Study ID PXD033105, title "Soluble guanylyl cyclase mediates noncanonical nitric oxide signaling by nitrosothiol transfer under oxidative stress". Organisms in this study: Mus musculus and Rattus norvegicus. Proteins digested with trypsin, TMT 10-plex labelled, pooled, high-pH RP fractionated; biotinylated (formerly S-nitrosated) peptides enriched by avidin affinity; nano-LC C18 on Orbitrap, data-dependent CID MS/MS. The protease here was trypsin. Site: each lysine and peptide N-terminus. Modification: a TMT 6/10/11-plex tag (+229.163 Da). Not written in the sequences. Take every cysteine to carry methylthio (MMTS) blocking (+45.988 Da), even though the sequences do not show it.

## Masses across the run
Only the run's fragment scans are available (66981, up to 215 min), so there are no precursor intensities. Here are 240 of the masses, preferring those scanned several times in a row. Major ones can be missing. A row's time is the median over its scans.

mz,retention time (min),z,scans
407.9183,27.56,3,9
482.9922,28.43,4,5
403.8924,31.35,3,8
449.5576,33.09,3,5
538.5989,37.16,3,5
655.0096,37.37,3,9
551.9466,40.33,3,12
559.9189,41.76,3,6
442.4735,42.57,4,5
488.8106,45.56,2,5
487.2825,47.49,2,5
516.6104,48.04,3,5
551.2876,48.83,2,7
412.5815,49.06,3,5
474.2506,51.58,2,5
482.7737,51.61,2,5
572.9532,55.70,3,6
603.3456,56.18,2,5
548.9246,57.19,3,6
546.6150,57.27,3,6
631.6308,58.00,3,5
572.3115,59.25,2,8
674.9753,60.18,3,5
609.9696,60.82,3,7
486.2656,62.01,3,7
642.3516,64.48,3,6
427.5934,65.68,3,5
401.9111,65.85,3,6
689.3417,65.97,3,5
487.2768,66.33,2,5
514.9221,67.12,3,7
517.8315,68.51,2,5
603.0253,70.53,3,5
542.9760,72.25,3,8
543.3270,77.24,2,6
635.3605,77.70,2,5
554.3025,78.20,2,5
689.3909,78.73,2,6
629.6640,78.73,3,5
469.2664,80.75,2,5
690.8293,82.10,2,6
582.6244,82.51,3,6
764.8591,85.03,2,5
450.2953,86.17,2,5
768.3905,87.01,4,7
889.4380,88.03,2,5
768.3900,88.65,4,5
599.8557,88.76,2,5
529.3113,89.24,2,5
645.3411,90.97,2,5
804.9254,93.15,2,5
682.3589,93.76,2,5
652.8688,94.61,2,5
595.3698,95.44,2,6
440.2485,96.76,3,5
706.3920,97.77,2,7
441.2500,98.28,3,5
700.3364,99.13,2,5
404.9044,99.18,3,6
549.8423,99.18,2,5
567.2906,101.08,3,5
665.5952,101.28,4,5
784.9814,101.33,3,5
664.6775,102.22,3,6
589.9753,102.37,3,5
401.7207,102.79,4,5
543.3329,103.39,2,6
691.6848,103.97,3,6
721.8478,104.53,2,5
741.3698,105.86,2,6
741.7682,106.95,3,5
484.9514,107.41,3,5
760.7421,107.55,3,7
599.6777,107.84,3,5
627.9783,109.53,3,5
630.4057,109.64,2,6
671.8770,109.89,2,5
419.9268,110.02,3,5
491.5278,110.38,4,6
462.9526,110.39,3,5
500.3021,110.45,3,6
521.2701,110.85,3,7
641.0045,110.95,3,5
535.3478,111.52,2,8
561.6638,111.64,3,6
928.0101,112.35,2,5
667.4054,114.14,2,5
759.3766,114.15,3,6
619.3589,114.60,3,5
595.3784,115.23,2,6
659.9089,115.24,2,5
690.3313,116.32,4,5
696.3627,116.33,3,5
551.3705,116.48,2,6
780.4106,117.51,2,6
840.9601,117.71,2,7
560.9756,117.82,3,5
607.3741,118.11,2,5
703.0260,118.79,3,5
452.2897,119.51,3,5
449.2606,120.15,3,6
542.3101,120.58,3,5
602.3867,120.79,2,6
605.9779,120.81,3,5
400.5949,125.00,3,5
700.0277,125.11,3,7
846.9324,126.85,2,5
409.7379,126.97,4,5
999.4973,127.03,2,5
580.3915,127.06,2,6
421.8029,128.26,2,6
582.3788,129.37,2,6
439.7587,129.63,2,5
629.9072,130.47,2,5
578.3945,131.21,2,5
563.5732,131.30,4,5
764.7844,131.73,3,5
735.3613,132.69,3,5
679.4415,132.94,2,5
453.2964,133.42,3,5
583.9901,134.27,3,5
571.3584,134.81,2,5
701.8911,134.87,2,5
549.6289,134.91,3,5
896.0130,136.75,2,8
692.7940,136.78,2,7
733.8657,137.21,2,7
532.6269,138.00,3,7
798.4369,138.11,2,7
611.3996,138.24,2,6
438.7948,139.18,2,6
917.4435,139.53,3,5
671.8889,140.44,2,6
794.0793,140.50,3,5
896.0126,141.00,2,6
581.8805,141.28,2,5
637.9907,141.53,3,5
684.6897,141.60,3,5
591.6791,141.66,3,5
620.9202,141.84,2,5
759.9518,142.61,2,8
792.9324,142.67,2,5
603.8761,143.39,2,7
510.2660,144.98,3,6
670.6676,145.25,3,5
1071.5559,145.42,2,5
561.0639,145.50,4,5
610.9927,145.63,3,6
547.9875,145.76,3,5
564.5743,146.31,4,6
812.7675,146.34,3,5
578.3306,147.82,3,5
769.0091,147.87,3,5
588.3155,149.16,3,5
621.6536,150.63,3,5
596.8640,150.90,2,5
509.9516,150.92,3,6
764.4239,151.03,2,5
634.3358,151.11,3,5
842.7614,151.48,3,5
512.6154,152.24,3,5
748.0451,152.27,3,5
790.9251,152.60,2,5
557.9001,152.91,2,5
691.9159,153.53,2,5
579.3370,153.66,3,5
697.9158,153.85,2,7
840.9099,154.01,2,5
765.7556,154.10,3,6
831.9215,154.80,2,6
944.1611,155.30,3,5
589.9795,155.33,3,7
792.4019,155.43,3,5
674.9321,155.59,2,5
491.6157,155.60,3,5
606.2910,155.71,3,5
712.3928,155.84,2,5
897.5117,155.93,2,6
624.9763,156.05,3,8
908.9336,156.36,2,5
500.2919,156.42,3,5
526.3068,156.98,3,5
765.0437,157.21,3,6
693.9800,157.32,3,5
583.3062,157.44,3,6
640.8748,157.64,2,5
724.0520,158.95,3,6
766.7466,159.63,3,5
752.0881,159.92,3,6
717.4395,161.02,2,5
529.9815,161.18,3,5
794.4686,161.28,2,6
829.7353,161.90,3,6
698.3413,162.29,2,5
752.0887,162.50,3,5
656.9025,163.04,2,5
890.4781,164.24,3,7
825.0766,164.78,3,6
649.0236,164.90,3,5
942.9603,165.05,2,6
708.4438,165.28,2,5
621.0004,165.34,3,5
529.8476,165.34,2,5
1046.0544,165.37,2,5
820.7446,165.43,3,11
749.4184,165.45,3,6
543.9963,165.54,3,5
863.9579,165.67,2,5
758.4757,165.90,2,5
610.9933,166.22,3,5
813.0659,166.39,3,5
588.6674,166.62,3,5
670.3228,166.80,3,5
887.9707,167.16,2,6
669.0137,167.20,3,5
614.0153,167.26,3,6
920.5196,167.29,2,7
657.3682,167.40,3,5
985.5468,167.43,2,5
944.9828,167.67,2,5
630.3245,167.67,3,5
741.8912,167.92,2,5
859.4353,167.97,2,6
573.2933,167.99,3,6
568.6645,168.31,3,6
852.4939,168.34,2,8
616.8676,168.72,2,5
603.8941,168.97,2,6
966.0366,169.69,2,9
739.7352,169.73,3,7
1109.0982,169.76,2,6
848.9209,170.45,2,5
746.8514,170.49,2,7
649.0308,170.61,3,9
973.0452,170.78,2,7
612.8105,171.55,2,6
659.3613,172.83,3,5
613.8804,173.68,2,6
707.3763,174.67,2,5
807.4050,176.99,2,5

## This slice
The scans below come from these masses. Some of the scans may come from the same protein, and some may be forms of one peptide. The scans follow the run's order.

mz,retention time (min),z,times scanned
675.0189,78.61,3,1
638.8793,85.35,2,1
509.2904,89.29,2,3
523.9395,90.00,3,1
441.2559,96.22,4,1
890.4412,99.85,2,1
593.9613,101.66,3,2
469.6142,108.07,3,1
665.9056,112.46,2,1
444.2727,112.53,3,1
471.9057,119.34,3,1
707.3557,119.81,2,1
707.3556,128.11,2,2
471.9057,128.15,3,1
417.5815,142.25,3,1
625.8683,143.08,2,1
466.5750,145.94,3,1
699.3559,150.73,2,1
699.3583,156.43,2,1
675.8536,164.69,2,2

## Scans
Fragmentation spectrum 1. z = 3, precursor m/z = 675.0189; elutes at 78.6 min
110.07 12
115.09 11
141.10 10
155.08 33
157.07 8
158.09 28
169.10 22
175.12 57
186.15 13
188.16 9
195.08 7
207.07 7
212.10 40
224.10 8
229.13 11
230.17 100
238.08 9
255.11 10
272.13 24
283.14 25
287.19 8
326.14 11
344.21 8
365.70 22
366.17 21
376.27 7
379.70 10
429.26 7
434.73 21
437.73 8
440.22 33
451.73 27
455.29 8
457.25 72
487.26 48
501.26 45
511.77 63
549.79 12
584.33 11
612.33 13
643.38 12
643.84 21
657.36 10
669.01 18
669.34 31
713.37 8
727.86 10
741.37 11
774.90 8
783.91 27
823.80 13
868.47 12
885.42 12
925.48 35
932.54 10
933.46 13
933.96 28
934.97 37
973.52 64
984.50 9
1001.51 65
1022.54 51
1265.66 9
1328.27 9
Shortlist:
- GGREESGVPGPNSLPANR (prob. 0.99)
Assigned peaks: 175.12 y1 +R; 457.25 y4 +PAN; 229.13 y4 2+; 657.36 y6 +SL; 868.47 y8 +PN; 434.73 y8 2+; 925.48 y9 +G; 1022.54 y10 +P; 511.77 y10 2+; 1265.66 y13 +SGV; 287.19 b1 +G; 344.21 b2 +G; 379.70 b5 2+ +REE; 451.73 b7 2+ +SG; 1001.51 b8 +V; 501.26 b8 2+; 549.79 b9 2+ +P; 783.91 b14 2+; 158.09 y1-NH3; 272.13 y2-NH3; 440.22 y4-NH3; 612.33 b4-NH3; 741.37 b5-NH3; 885.42 b7-NH3; 984.50 b8-NH3; 774.90 b14-H2O 2+; 973.52 a8; 669.01 p-H2O 3+; 669.34 p-NH3 3+; 141.10 internal-PA-CO; 155.08 internal-PG; 169.10 internal-PA; 212.10 internal-PN; 283.14 internal-PAN; 366.17 internal-PGPN; 230.17 tag ion

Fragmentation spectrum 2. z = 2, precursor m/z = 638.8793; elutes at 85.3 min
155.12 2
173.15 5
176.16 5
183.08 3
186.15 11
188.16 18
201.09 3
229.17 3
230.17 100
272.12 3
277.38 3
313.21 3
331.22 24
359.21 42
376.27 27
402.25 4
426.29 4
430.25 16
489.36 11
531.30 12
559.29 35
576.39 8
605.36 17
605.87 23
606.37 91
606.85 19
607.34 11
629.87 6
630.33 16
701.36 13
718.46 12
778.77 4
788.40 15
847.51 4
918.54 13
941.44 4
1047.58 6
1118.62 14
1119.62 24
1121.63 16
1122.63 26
Shortlist:
- EAEAASIK (prob. 0.99)
Assigned peaks: 376.27 y1 +K; 489.36 y2 +I; 576.39 y3 +S; 718.46 y5 +AA; 847.51 y6 +E; 918.54 y7 +A; 359.21 b1 +E; 430.25 b2 +A; 559.29 b3 +E; 630.33 b4 +A; 701.36 b5 +A; 788.40 b6 +S; 331.22 a1; 402.25 a2; 531.30 a3; 629.87 p-H2O 2+; 272.12 internal-AEA; 230.17 tag ion

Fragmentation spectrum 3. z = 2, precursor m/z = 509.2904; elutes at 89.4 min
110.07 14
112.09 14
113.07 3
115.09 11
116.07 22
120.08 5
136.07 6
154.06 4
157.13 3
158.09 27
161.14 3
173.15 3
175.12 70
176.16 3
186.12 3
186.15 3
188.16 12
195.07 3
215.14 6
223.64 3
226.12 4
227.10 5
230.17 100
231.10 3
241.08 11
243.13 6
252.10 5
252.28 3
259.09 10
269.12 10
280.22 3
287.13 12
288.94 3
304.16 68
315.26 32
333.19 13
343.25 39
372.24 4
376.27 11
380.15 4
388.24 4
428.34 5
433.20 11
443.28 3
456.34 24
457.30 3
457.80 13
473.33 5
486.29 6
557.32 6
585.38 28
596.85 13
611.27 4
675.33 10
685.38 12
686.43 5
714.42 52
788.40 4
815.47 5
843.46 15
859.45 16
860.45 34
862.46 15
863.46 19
Shortlist: no peptide assigned

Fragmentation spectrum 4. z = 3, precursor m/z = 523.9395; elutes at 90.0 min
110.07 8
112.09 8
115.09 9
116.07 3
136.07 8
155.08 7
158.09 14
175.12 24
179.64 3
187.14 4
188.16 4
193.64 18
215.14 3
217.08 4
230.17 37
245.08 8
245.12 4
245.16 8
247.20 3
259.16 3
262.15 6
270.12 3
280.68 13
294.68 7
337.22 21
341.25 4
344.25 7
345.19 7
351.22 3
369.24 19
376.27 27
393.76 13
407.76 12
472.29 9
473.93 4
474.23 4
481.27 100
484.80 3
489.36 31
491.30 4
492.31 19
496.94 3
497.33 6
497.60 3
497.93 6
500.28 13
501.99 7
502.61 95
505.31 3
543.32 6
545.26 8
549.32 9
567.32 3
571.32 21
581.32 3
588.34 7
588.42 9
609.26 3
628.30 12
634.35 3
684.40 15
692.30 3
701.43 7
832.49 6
Shortlist:
- RMALLM(ox)AEM(ox)SR (prob. 0.99)
Assigned peaks: 175.12 y1 +R; 262.15 y2 +S; 609.26 y5 +AEM(ox); 193.64 b1 2+ +R; 259.16 b2 2+ +M; 588.34 b3 +A; 294.68 b3 2+; 701.43 b4 +L; 351.22 b4 2+; 407.76 b5 2+ +L; 481.27 b6 2+ +M(ox); 581.32 b8 2+ +AE; 158.09 y1-NH3; 245.12 y2-NH3; 345.19 y3-CH4SO; 474.23 y4-CH4SO; 545.26 y5-CH4SO; 692.30 y6-CH4SO; 500.28 b2-NH3; 571.32 b3-NH3; 684.40 b4-NH3; 502.61 p-CH4SO 3+; 112.09 imm(R-NH3); 230.17 tag ion

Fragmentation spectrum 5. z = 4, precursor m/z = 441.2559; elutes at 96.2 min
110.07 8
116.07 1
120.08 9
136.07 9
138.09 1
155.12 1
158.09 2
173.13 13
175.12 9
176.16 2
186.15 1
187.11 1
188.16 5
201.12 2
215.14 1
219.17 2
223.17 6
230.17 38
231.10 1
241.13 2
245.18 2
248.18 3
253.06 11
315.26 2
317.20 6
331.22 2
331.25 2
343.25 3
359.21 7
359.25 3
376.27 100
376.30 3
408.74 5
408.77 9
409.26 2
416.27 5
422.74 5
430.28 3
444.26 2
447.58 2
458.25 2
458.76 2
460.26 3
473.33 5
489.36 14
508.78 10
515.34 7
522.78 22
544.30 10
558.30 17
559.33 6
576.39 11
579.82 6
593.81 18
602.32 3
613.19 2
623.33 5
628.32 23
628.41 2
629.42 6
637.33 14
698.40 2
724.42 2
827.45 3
Compared with scan 2, the neutral mass is about 485.25 Da heavier. Shared peaks include scan 2's b1, y1, y2 and y3.
Shortlist:
- ETVREAEAASIK (prob. 0.99)
Assigned peaks: 376.27 y1 +K; 489.36 y2 +I; 245.18 y2 2+; 576.39 y3 +S; 359.21 b1 +E; 460.26 b2 +T; 559.33 b3 +V; 422.74 b5 2+ +RE; 458.25 b6 2+ +A; 522.78 b7 2+ +E; 558.30 b8 2+ +A; 593.81 b9 2+ +A; 637.33 b10 2+ +S; 359.25 y1-NH3; 698.40 b4-NH3; 827.45 b5-NH3; 628.32 b10-H2O 2+; 331.22 a1; 173.13 internal-TV-CO; 201.12 internal-TV; 230.17 tag ion; 458.76 b6 2+ iso1

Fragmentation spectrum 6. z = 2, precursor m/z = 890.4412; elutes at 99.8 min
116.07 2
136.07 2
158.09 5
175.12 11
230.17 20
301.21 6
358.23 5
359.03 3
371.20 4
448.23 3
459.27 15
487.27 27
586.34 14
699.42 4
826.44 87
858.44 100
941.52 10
Shortlist:
- AGEVINQPM(ox)M(ox)MAAR (prob. 0.90)
- AGEVINQPM(ox)MM(ox)AAR (prob. 0.05)
Assigned peaks under the best match: 175.12 y1 +R; 448.23 y4 +MAA; 301.21 b1 +A; 358.23 b2 +G; 487.27 b3 +E; 586.34 b4 +V; 699.42 b5 +I; 941.52 b7 +NQ; 158.09 y1-NH3; 459.27 a3; 858.44 p-CH4SO 2+; 230.17 tag ion

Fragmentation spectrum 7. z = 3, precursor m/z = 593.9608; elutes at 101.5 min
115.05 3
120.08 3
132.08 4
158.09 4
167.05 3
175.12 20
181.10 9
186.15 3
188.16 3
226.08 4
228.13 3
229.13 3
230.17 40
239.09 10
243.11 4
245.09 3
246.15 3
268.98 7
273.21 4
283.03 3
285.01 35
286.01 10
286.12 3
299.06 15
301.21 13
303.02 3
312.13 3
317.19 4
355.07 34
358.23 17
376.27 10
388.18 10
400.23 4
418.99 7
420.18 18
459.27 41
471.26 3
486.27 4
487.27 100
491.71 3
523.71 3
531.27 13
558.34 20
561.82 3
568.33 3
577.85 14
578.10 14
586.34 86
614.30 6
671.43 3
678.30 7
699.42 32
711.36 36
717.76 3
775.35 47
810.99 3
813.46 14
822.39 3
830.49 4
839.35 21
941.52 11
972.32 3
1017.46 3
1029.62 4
Shortlist:
- AGEVINQPM(ox)M(ox)MAAR (prob. 0.40)
- AGEVINQPM(ox)MM(ox)AAR (prob. 0.35)
- AGEVINQPMM(ox)M(ox)AAR (prob. 0.20)
Assigned peaks under the best match: 175.12 y1 +R; 246.15 y2 +A; 317.19 y3 +A; 839.35 y7; 420.18 y7 2+; 301.21 b1 +A; 358.23 b2 +G; 487.27 b3 +E; 586.34 b4 +V; 699.42 b5 +I; 813.46 b6 +N; 941.52 b7 +Q; 158.09 y1-NH3; 229.13 y2-NH3; 531.27 y5-CH4SO; 678.30 y6-CH4SO; 775.35 y7-CH4SO; 388.18 y7-CH4SO 2+; 1017.46 y9-CH4SO; 568.33 b4-H2O; 273.21 a1; 459.27 a3; 558.34 a4; 671.43 a5; 228.13 internal-IN; 243.11 internal-NQ; 245.09 internal-PM(ox); 230.17 tag ion

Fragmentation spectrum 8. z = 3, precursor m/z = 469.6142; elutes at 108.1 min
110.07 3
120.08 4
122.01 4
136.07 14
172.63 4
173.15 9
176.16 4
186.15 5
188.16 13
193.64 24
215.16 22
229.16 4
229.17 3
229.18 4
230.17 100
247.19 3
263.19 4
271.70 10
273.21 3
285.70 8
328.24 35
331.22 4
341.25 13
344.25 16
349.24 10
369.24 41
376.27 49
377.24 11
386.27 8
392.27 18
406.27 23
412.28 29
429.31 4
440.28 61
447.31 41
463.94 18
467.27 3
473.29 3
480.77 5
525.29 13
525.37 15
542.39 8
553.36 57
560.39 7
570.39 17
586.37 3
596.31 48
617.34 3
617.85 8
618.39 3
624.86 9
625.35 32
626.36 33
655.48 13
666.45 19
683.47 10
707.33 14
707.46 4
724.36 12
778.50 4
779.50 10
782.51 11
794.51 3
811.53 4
Shortlist:
- RALIQCAK (prob. 0.99)
Assigned peaks: 376.27 y1 +K; 447.31 y2 +A; 596.31 y3 +C; 724.36 y4 +Q; 386.27 b1 +R; 193.64 b1 2+; 229.16 b2 2+ +A; 570.39 b3 +L; 285.70 b3 2+; 683.47 b4 +I; 811.53 b5 +Q; 406.27 b5 2+; 480.77 b6 2+ +C; 707.33 y4-NH3; 440.28 b2-NH3; 553.36 b3-NH3; 666.45 b4-NH3; 794.51 b5-NH3; 429.31 a2; 542.39 a3; 655.48 a4; 463.94 p-NH3 3+; 230.17 tag ion

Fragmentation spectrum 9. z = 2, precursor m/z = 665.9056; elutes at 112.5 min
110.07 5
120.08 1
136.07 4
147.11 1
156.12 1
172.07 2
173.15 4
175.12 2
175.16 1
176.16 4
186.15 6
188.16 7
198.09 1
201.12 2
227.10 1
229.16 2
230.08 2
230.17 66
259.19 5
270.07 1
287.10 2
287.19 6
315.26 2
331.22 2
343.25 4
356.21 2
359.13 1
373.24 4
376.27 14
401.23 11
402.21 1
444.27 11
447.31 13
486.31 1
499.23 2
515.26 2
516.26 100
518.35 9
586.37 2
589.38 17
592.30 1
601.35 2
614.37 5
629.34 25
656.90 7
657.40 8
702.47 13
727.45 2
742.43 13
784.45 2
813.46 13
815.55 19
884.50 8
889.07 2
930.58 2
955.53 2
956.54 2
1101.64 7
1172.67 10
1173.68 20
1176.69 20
Shortlist:
- GNDIIAAAK (prob. 0.99)
Assigned peaks: 376.27 y1 +K; 447.31 y2 +A; 518.35 y3 +A; 589.38 y4 +A; 702.47 y5 +I; 815.55 y6 +I; 930.58 y7 +D; 287.19 b1 +G; 401.23 b2 +N; 516.26 b3 +D; 629.34 b4 +I; 742.43 b5 +I; 813.46 b6 +A; 884.50 b7 +A; 955.53 b8 +A; 499.23 b3-NH3; 259.19 a1; 373.24 a2; 601.35 a4; 656.90 p-H2O 2+; 230.08 internal-ND; 230.17 tag ion; 657.40 p-H2O 2+ iso1; 956.54 b8 iso1

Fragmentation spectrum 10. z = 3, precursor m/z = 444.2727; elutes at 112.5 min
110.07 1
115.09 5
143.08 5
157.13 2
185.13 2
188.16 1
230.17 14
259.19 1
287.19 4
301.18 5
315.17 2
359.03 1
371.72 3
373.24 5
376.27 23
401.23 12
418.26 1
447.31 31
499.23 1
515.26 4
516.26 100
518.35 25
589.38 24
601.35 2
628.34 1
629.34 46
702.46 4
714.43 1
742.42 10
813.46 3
Same neutral mass as scan 9, in a different charge state and at about the same time. Shared peaks include scan 9's b4, b5, b6, y1, y2, y3, y4 and y5.
Shortlist:
- GNDIIAAAK (prob. 0.99)
Assigned peaks: 376.27 y1 +K; 447.31 y2 +A; 518.35 y3 +A; 589.38 y4 +A; 702.46 y5 +I; 287.19 b1 +G; 401.23 b2 +N; 516.26 b3 +D; 629.34 b4 +I; 742.42 b5 +I; 813.46 b6 +A; 499.23 b3-NH3; 259.19 a1; 373.24 a2; 601.35 a4; 714.43 a5; 115.09 internal-AA-CO; 143.08 internal-AA; 157.13 internal-IA-CO; 185.13 internal-IA; 230.17 tag ion

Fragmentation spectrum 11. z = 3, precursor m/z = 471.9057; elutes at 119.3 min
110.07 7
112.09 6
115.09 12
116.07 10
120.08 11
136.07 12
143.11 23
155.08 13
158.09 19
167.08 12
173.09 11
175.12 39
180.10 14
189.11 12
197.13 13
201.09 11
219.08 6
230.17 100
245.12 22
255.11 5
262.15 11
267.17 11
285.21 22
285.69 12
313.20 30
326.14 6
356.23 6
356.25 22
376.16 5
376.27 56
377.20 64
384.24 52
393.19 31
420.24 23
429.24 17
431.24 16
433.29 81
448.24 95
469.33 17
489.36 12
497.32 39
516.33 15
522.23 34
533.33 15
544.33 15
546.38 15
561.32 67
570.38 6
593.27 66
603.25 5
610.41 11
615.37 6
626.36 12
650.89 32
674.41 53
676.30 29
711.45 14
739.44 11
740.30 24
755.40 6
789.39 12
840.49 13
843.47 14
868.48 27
Shortlist:
- M(ox)ALLM(ox)AEMSR (prob. 0.99)
Assigned peaks: 175.12 y1 +R; 262.15 y2 +S; 393.19 y3 +M; 522.23 y4 +E; 593.27 y5 +A; 740.30 y6 +M(ox); 377.20 b1 +M(ox); 448.24 b2 +A; 561.32 b3 +L; 674.41 b4 +L; 158.09 y1-NH3; 245.12 y2-NH3; 376.16 y3-NH3; 676.30 y6-CH4SO; 789.39 y7-CH4SO; 384.24 b2-CH4SO; 497.32 b3-CH4SO; 610.41 b4-CH4SO; 420.24 a2; 533.33 a3; 112.09 imm(R-NH3); 230.17 tag ion

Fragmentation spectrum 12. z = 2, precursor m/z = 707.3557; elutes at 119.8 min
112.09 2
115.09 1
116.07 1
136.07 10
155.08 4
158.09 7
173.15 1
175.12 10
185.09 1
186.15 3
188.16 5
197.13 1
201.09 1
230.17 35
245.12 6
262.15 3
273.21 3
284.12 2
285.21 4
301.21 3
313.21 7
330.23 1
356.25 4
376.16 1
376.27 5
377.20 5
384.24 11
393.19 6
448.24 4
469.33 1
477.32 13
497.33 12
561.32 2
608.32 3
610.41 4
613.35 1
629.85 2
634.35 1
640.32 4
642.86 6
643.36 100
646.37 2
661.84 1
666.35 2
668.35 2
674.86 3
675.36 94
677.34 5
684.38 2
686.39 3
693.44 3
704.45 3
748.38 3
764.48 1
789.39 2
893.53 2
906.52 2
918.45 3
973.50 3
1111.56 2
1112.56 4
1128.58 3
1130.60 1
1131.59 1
Same neutral mass as scan 11, in a different charge state and at about the same time. Shared peaks include scan 11's b1, b2, b3, y1, y2 and y3.
Shortlist:
- M(ox)ALLM(ox)AEMSR (prob. 0.90)
Assigned peaks: 175.12 y1 +R; 262.15 y2 +S; 393.19 y3 +M; 377.20 b1 +M(ox); 448.24 b2 +A; 561.32 b3 +L; 158.09 y1-NH3; 245.12 y2-NH3; 376.16 y3-NH3; 789.39 y7-CH4SO; 973.50 y9-CH4SO; 384.24 b2-CH4SO; 497.33 b3-CH4SO; 610.41 b4-CH4SO; 675.36 p-CH4SO 2+; 112.09 imm(R-NH3); 230.17 tag ion

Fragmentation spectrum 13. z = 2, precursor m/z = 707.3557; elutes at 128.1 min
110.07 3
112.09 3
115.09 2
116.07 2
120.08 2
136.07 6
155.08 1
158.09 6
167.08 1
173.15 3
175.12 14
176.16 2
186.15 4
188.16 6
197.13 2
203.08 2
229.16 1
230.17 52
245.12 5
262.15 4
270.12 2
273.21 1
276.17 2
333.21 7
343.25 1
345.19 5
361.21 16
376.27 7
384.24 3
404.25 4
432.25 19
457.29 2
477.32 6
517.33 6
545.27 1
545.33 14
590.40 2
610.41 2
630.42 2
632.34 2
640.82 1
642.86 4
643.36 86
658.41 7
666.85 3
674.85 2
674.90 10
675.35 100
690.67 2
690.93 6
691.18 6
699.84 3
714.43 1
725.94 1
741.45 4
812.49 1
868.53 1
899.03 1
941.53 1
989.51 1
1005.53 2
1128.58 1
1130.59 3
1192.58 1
Compared with scan 4, the neutral mass is about 156.10 Da lighter. Shared peaks include scan 4's y1 and y2. Shifted by that mass: that scan's b3 to 432.25 (b2 here), b4 to 545.33 (b3 here).
Shortlist:
- MALLM(ox)AEM(ox)SR (prob. 0.99)
Assigned peaks: 175.12 y1 +R; 262.15 y2 +S; 361.21 b1 +M; 432.25 b2 +A; 545.33 b3 +L; 658.41 b4 +L; 1005.53 b7 +M(ox)AE; 158.09 y1-NH3; 245.12 y2-NH3; 345.19 y3-CH4SO; 545.27 y5-CH4SO; 989.51 y9-CH4SO; 741.45 b5-CH4SO; 941.53 b7-CH4SO; 333.21 a1; 404.25 a2; 517.33 a3; 630.42 a4; 675.35 p-CH4SO 2+; 112.09 imm(R-NH3); 230.17 tag ion

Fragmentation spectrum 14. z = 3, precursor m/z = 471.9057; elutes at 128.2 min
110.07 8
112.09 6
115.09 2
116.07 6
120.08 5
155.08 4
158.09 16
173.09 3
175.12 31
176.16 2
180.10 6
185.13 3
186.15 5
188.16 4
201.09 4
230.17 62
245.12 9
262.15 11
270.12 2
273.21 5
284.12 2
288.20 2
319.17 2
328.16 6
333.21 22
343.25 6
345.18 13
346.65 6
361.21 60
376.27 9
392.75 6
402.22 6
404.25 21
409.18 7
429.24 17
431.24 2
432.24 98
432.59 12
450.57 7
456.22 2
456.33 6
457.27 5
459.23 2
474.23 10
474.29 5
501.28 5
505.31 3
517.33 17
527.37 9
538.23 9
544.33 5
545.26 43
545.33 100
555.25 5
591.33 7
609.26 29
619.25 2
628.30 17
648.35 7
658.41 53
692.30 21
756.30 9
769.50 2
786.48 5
Same neutral mass as scan 13, at another charge and at about the same time. The peaks in common include that scan's b1, b2, b3, b4, y1 and y2.
Shortlist:
- MALLM(ox)AEM(ox)SR (prob. 0.99)
Assigned peaks: 175.12 y1 +R; 262.15 y2 +S; 409.18 y3 +M(ox); 538.23 y4 +E; 609.26 y5 +A; 756.30 y6 +M(ox); 328.16 y8 3+ +LL; 361.21 b1 +M; 432.24 b2 +A; 545.33 b3 +L; 658.41 b4 +L; 158.09 y1-NH3; 245.12 y2-NH3; 345.18 y3-CH4SO; 474.23 y4-CH4SO; 545.26 y5-CH4SO; 692.30 y6-CH4SO; 333.21 a1; 404.25 a2; 517.33 a3; 450.57 p-CH4SO 3+; 173.09 internal-AE-CO; 185.13 internal-AL; 201.09 internal-AE; 112.09 imm(R-NH3); 230.17 tag ion

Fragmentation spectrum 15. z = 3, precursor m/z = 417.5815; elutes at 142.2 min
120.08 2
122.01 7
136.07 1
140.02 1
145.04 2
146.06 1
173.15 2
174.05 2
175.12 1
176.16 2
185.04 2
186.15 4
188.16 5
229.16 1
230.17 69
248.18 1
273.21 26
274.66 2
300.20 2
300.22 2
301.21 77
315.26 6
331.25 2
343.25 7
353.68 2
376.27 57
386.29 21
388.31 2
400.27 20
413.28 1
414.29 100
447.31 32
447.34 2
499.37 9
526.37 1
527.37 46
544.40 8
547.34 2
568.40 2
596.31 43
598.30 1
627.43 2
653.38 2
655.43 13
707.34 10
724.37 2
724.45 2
Against scan 8, the neutral mass is about 156.10 Da lighter. The peaks in common include scan 8's y1, y2, y3 and y4. Shifted by that mass: scan 8's b3 to 414.29 (b2 here), b4 to 527.37 (b3 here), b5 to 655.43 (b4 here).
Shortlist:
- ALIQCAK (prob. 0.99)
Assigned peaks: 376.27 y1 +K; 447.31 y2 +A; 596.31 y3 +C; 724.37 y4 +Q; 301.21 b1 +A; 414.29 b2 +L; 527.37 b3 +I; 655.43 b4 +Q; 707.34 y4-NH3; 273.21 a1; 386.29 a2; 499.37 a3; 627.43 a4; 230.17 tag ion

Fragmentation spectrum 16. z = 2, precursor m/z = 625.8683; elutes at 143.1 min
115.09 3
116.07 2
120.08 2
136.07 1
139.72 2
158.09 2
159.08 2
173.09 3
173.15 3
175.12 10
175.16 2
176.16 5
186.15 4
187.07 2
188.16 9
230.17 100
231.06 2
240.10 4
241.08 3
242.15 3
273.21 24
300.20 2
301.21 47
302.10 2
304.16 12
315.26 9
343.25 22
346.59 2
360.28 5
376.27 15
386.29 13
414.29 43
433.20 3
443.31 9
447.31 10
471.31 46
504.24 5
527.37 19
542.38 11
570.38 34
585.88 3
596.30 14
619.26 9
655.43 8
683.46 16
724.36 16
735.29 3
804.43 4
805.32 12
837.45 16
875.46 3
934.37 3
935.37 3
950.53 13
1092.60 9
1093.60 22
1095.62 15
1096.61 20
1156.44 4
Same neutral mass as scan 15, in a different charge state. Recurring here: scan 15's b1, b2, b3, b4, y1, y2, y3 and y4.
Shortlist:
- ALIQCAK (prob. 0.99)
Assigned peaks: 376.27 y1 +K; 447.31 y2 +A; 596.30 y3 +C; 724.36 y4 +Q; 837.45 y5 +I; 950.53 y6 +L; 301.21 b1 +A; 414.29 b2 +L; 527.37 b3 +I; 655.43 b4 +Q; 804.43 b5 +C; 875.46 b6 +A; 273.21 a1; 386.29 a2; 230.17 tag ion

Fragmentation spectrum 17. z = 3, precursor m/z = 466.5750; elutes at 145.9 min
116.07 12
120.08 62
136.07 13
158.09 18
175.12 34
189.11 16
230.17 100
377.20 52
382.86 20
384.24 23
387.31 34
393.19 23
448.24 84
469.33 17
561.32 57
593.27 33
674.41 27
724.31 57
Relative to scan 11, the neutral mass is about 15.99 Da lighter. Recurring here: that scan's b1, b2, b3, b4, y1, y3 and y5. Shifted by that mass: scan 11's y6 to 724.31.
Shortlist:
- M(ox)ALLMAEMSR (prob. 0.99)
Assigned peaks: 175.12 y1 +R; 393.19 y3 +MS; 593.27 y5 +AE; 724.31 y6 +M; 377.20 b1 +M(ox); 448.24 b2 +A; 561.32 b3 +L; 674.41 b4 +L; 158.09 y1-NH3; 384.24 b2-CH4SO; 230.17 tag ion

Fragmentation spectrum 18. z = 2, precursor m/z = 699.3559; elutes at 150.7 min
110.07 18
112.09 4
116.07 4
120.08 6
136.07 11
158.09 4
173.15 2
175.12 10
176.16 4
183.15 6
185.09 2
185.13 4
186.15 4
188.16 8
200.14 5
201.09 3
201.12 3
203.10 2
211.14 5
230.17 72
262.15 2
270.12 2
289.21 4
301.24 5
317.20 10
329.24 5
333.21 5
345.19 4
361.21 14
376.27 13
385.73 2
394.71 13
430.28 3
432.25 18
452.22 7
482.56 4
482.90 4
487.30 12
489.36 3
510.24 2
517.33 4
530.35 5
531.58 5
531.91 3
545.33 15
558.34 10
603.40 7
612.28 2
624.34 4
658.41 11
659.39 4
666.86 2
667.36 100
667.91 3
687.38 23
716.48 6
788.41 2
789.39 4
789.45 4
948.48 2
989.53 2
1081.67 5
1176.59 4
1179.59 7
Against scan 11, the neutral mass is about 16.00 Da lighter. The peaks in common include scan 11's y1 and y2. Moved by the same mass: that scan's b1 to 361.21, b2 to 432.25, b3 to 545.33, b4 to 658.41.
Shortlist:
- MALLMAEM(ox)SR (prob. 0.99)
Assigned peaks: 175.12 y1 +R; 262.15 y2 +S; 361.21 b1 +M; 432.25 b2 +A; 545.33 b3 +L; 658.41 b4 +L; 789.45 b5 +M; 989.53 b7 +AE; 158.09 y1-NH3; 345.19 y3-CH4SO; 789.39 y7-CH4SO; 333.21 a1; 517.33 a3; 667.36 p-CH4SO 2+; 112.09 imm(R-NH3); 230.17 tag ion

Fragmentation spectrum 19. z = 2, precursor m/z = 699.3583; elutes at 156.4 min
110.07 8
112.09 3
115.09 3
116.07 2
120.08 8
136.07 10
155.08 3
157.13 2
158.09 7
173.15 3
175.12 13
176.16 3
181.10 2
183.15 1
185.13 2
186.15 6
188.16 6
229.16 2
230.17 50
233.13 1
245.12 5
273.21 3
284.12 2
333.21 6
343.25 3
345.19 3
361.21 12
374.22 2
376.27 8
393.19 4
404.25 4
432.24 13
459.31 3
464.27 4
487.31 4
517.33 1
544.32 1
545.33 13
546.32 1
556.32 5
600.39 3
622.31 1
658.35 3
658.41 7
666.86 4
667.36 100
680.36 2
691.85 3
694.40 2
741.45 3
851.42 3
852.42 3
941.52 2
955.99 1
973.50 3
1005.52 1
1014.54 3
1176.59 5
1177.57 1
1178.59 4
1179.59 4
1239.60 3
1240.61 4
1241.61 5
Same precursor as scan 18, but 6 min later. A modification may sit on another residue here, which would move the fragments between the two sites. Recurring here: scan 18's b1, b2, b3, b4 and y1.
Shortlist:
- MALLM(ox)AEMSR (prob. 0.99)
Assigned peaks: 175.12 y1 +R; 393.19 y3 +MS; 361.21 b1 +M; 432.24 b2 +A; 545.33 b3 +L; 658.41 b4 +L; 1005.52 b7 +M(ox)AE; 158.09 y1-NH3; 245.12 y2-NH3; 973.50 y9-CH4SO; 741.45 b5-CH4SO; 941.52 b7-CH4SO; 333.21 a1; 404.25 a2; 517.33 a3; 667.36 p-CH4SO 2+; 112.09 imm(R-NH3); 230.17 tag ion

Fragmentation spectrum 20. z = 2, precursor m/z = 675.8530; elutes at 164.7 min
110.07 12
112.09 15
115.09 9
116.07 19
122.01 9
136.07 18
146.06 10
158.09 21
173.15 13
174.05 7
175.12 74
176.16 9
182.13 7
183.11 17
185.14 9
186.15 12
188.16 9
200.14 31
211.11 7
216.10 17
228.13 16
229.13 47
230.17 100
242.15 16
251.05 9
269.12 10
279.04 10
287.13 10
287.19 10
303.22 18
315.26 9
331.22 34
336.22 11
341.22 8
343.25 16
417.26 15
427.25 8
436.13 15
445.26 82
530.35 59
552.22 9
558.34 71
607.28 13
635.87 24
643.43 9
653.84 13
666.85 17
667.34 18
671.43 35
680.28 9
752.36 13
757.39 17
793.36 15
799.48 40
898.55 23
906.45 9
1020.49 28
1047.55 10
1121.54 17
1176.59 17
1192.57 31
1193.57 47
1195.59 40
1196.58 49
Shortlist:
- TNLLQVCER (prob. 0.99)
Assigned peaks: 175.12 y1 +R; 552.22 y4 +VCE; 680.28 y5 +Q; 793.36 y6 +L; 906.45 y7 +L; 1020.49 y8 +N; 331.22 b1 +T; 445.26 b2 +N; 558.34 b3 +L; 671.43 b4 +L; 799.48 b5 +Q; 898.55 b6 +V; 1047.55 b7 +C; 1176.59 b8 +E; 158.09 y1-NH3; 287.13 y2-NH3; 436.13 y3-NH3; 427.25 b2-H2O; 303.22 a1; 417.26 a2; 530.35 a3; 643.43 a4; 666.85 p-H2O 2+; 667.34 p-NH3 2+; 200.14 internal-NL-CO; 228.13 internal-NL; 242.15 internal-LQ; 251.05 internal-CE-CO; 279.04 internal-CE; 341.22 internal-NLL; 112.09 imm(R-NH3); 230.17 tag ion

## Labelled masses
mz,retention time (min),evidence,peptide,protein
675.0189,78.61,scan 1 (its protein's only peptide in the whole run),GGREESGVPGPNSLPANR,Slc29a1 (rests on one peptide)
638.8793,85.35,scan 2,EAEAASIK,Vcl
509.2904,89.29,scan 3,unknown,-
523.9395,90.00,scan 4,RMALLM(ox)AEM(ox)SR,Vcl
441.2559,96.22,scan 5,ETVREAEAASIK,Vcl
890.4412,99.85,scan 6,AGEVINQPM(ox)M(ox)MAAR (site uncertain),Vcl
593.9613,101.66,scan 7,AGEVINQPM(ox)M(ox)MAAR (site uncertain),Vcl
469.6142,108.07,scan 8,RALIQCAK,Vcl
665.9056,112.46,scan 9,GNDIIAAAK,Vcl
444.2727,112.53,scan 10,GNDIIAAAK,Vcl
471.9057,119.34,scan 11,M(ox)ALLM(ox)AEMSR,Vcl
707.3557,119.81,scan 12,M(ox)ALLM(ox)AEMSR,Vcl
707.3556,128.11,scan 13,MALLM(ox)AEM(ox)SR,Vcl
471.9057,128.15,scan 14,MALLM(ox)AEM(ox)SR,Vcl
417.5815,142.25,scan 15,ALIQCAK,Vcl
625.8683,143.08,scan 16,ALIQCAK,Vcl
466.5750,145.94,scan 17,M(ox)ALLMAEMSR,Vcl
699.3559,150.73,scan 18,MALLMAEM(ox)SR,Vcl
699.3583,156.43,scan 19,MALLM(ox)AEMSR,Vcl
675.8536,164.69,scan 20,TNLLQVCER,Vcl

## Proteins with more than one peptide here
- Scans 2, 4, 5, 6, 7, 8, 9, 10, 11, 12, 13, 14, 15, 16, 17, 18, 19 and 20: 9 peptides of Vinculin (Vcl, P85972, Rattus norvegicus). These scans cover residues 890-903, 916-935, 945-952, 979-987 and 1036-1047 of its 1066 residues.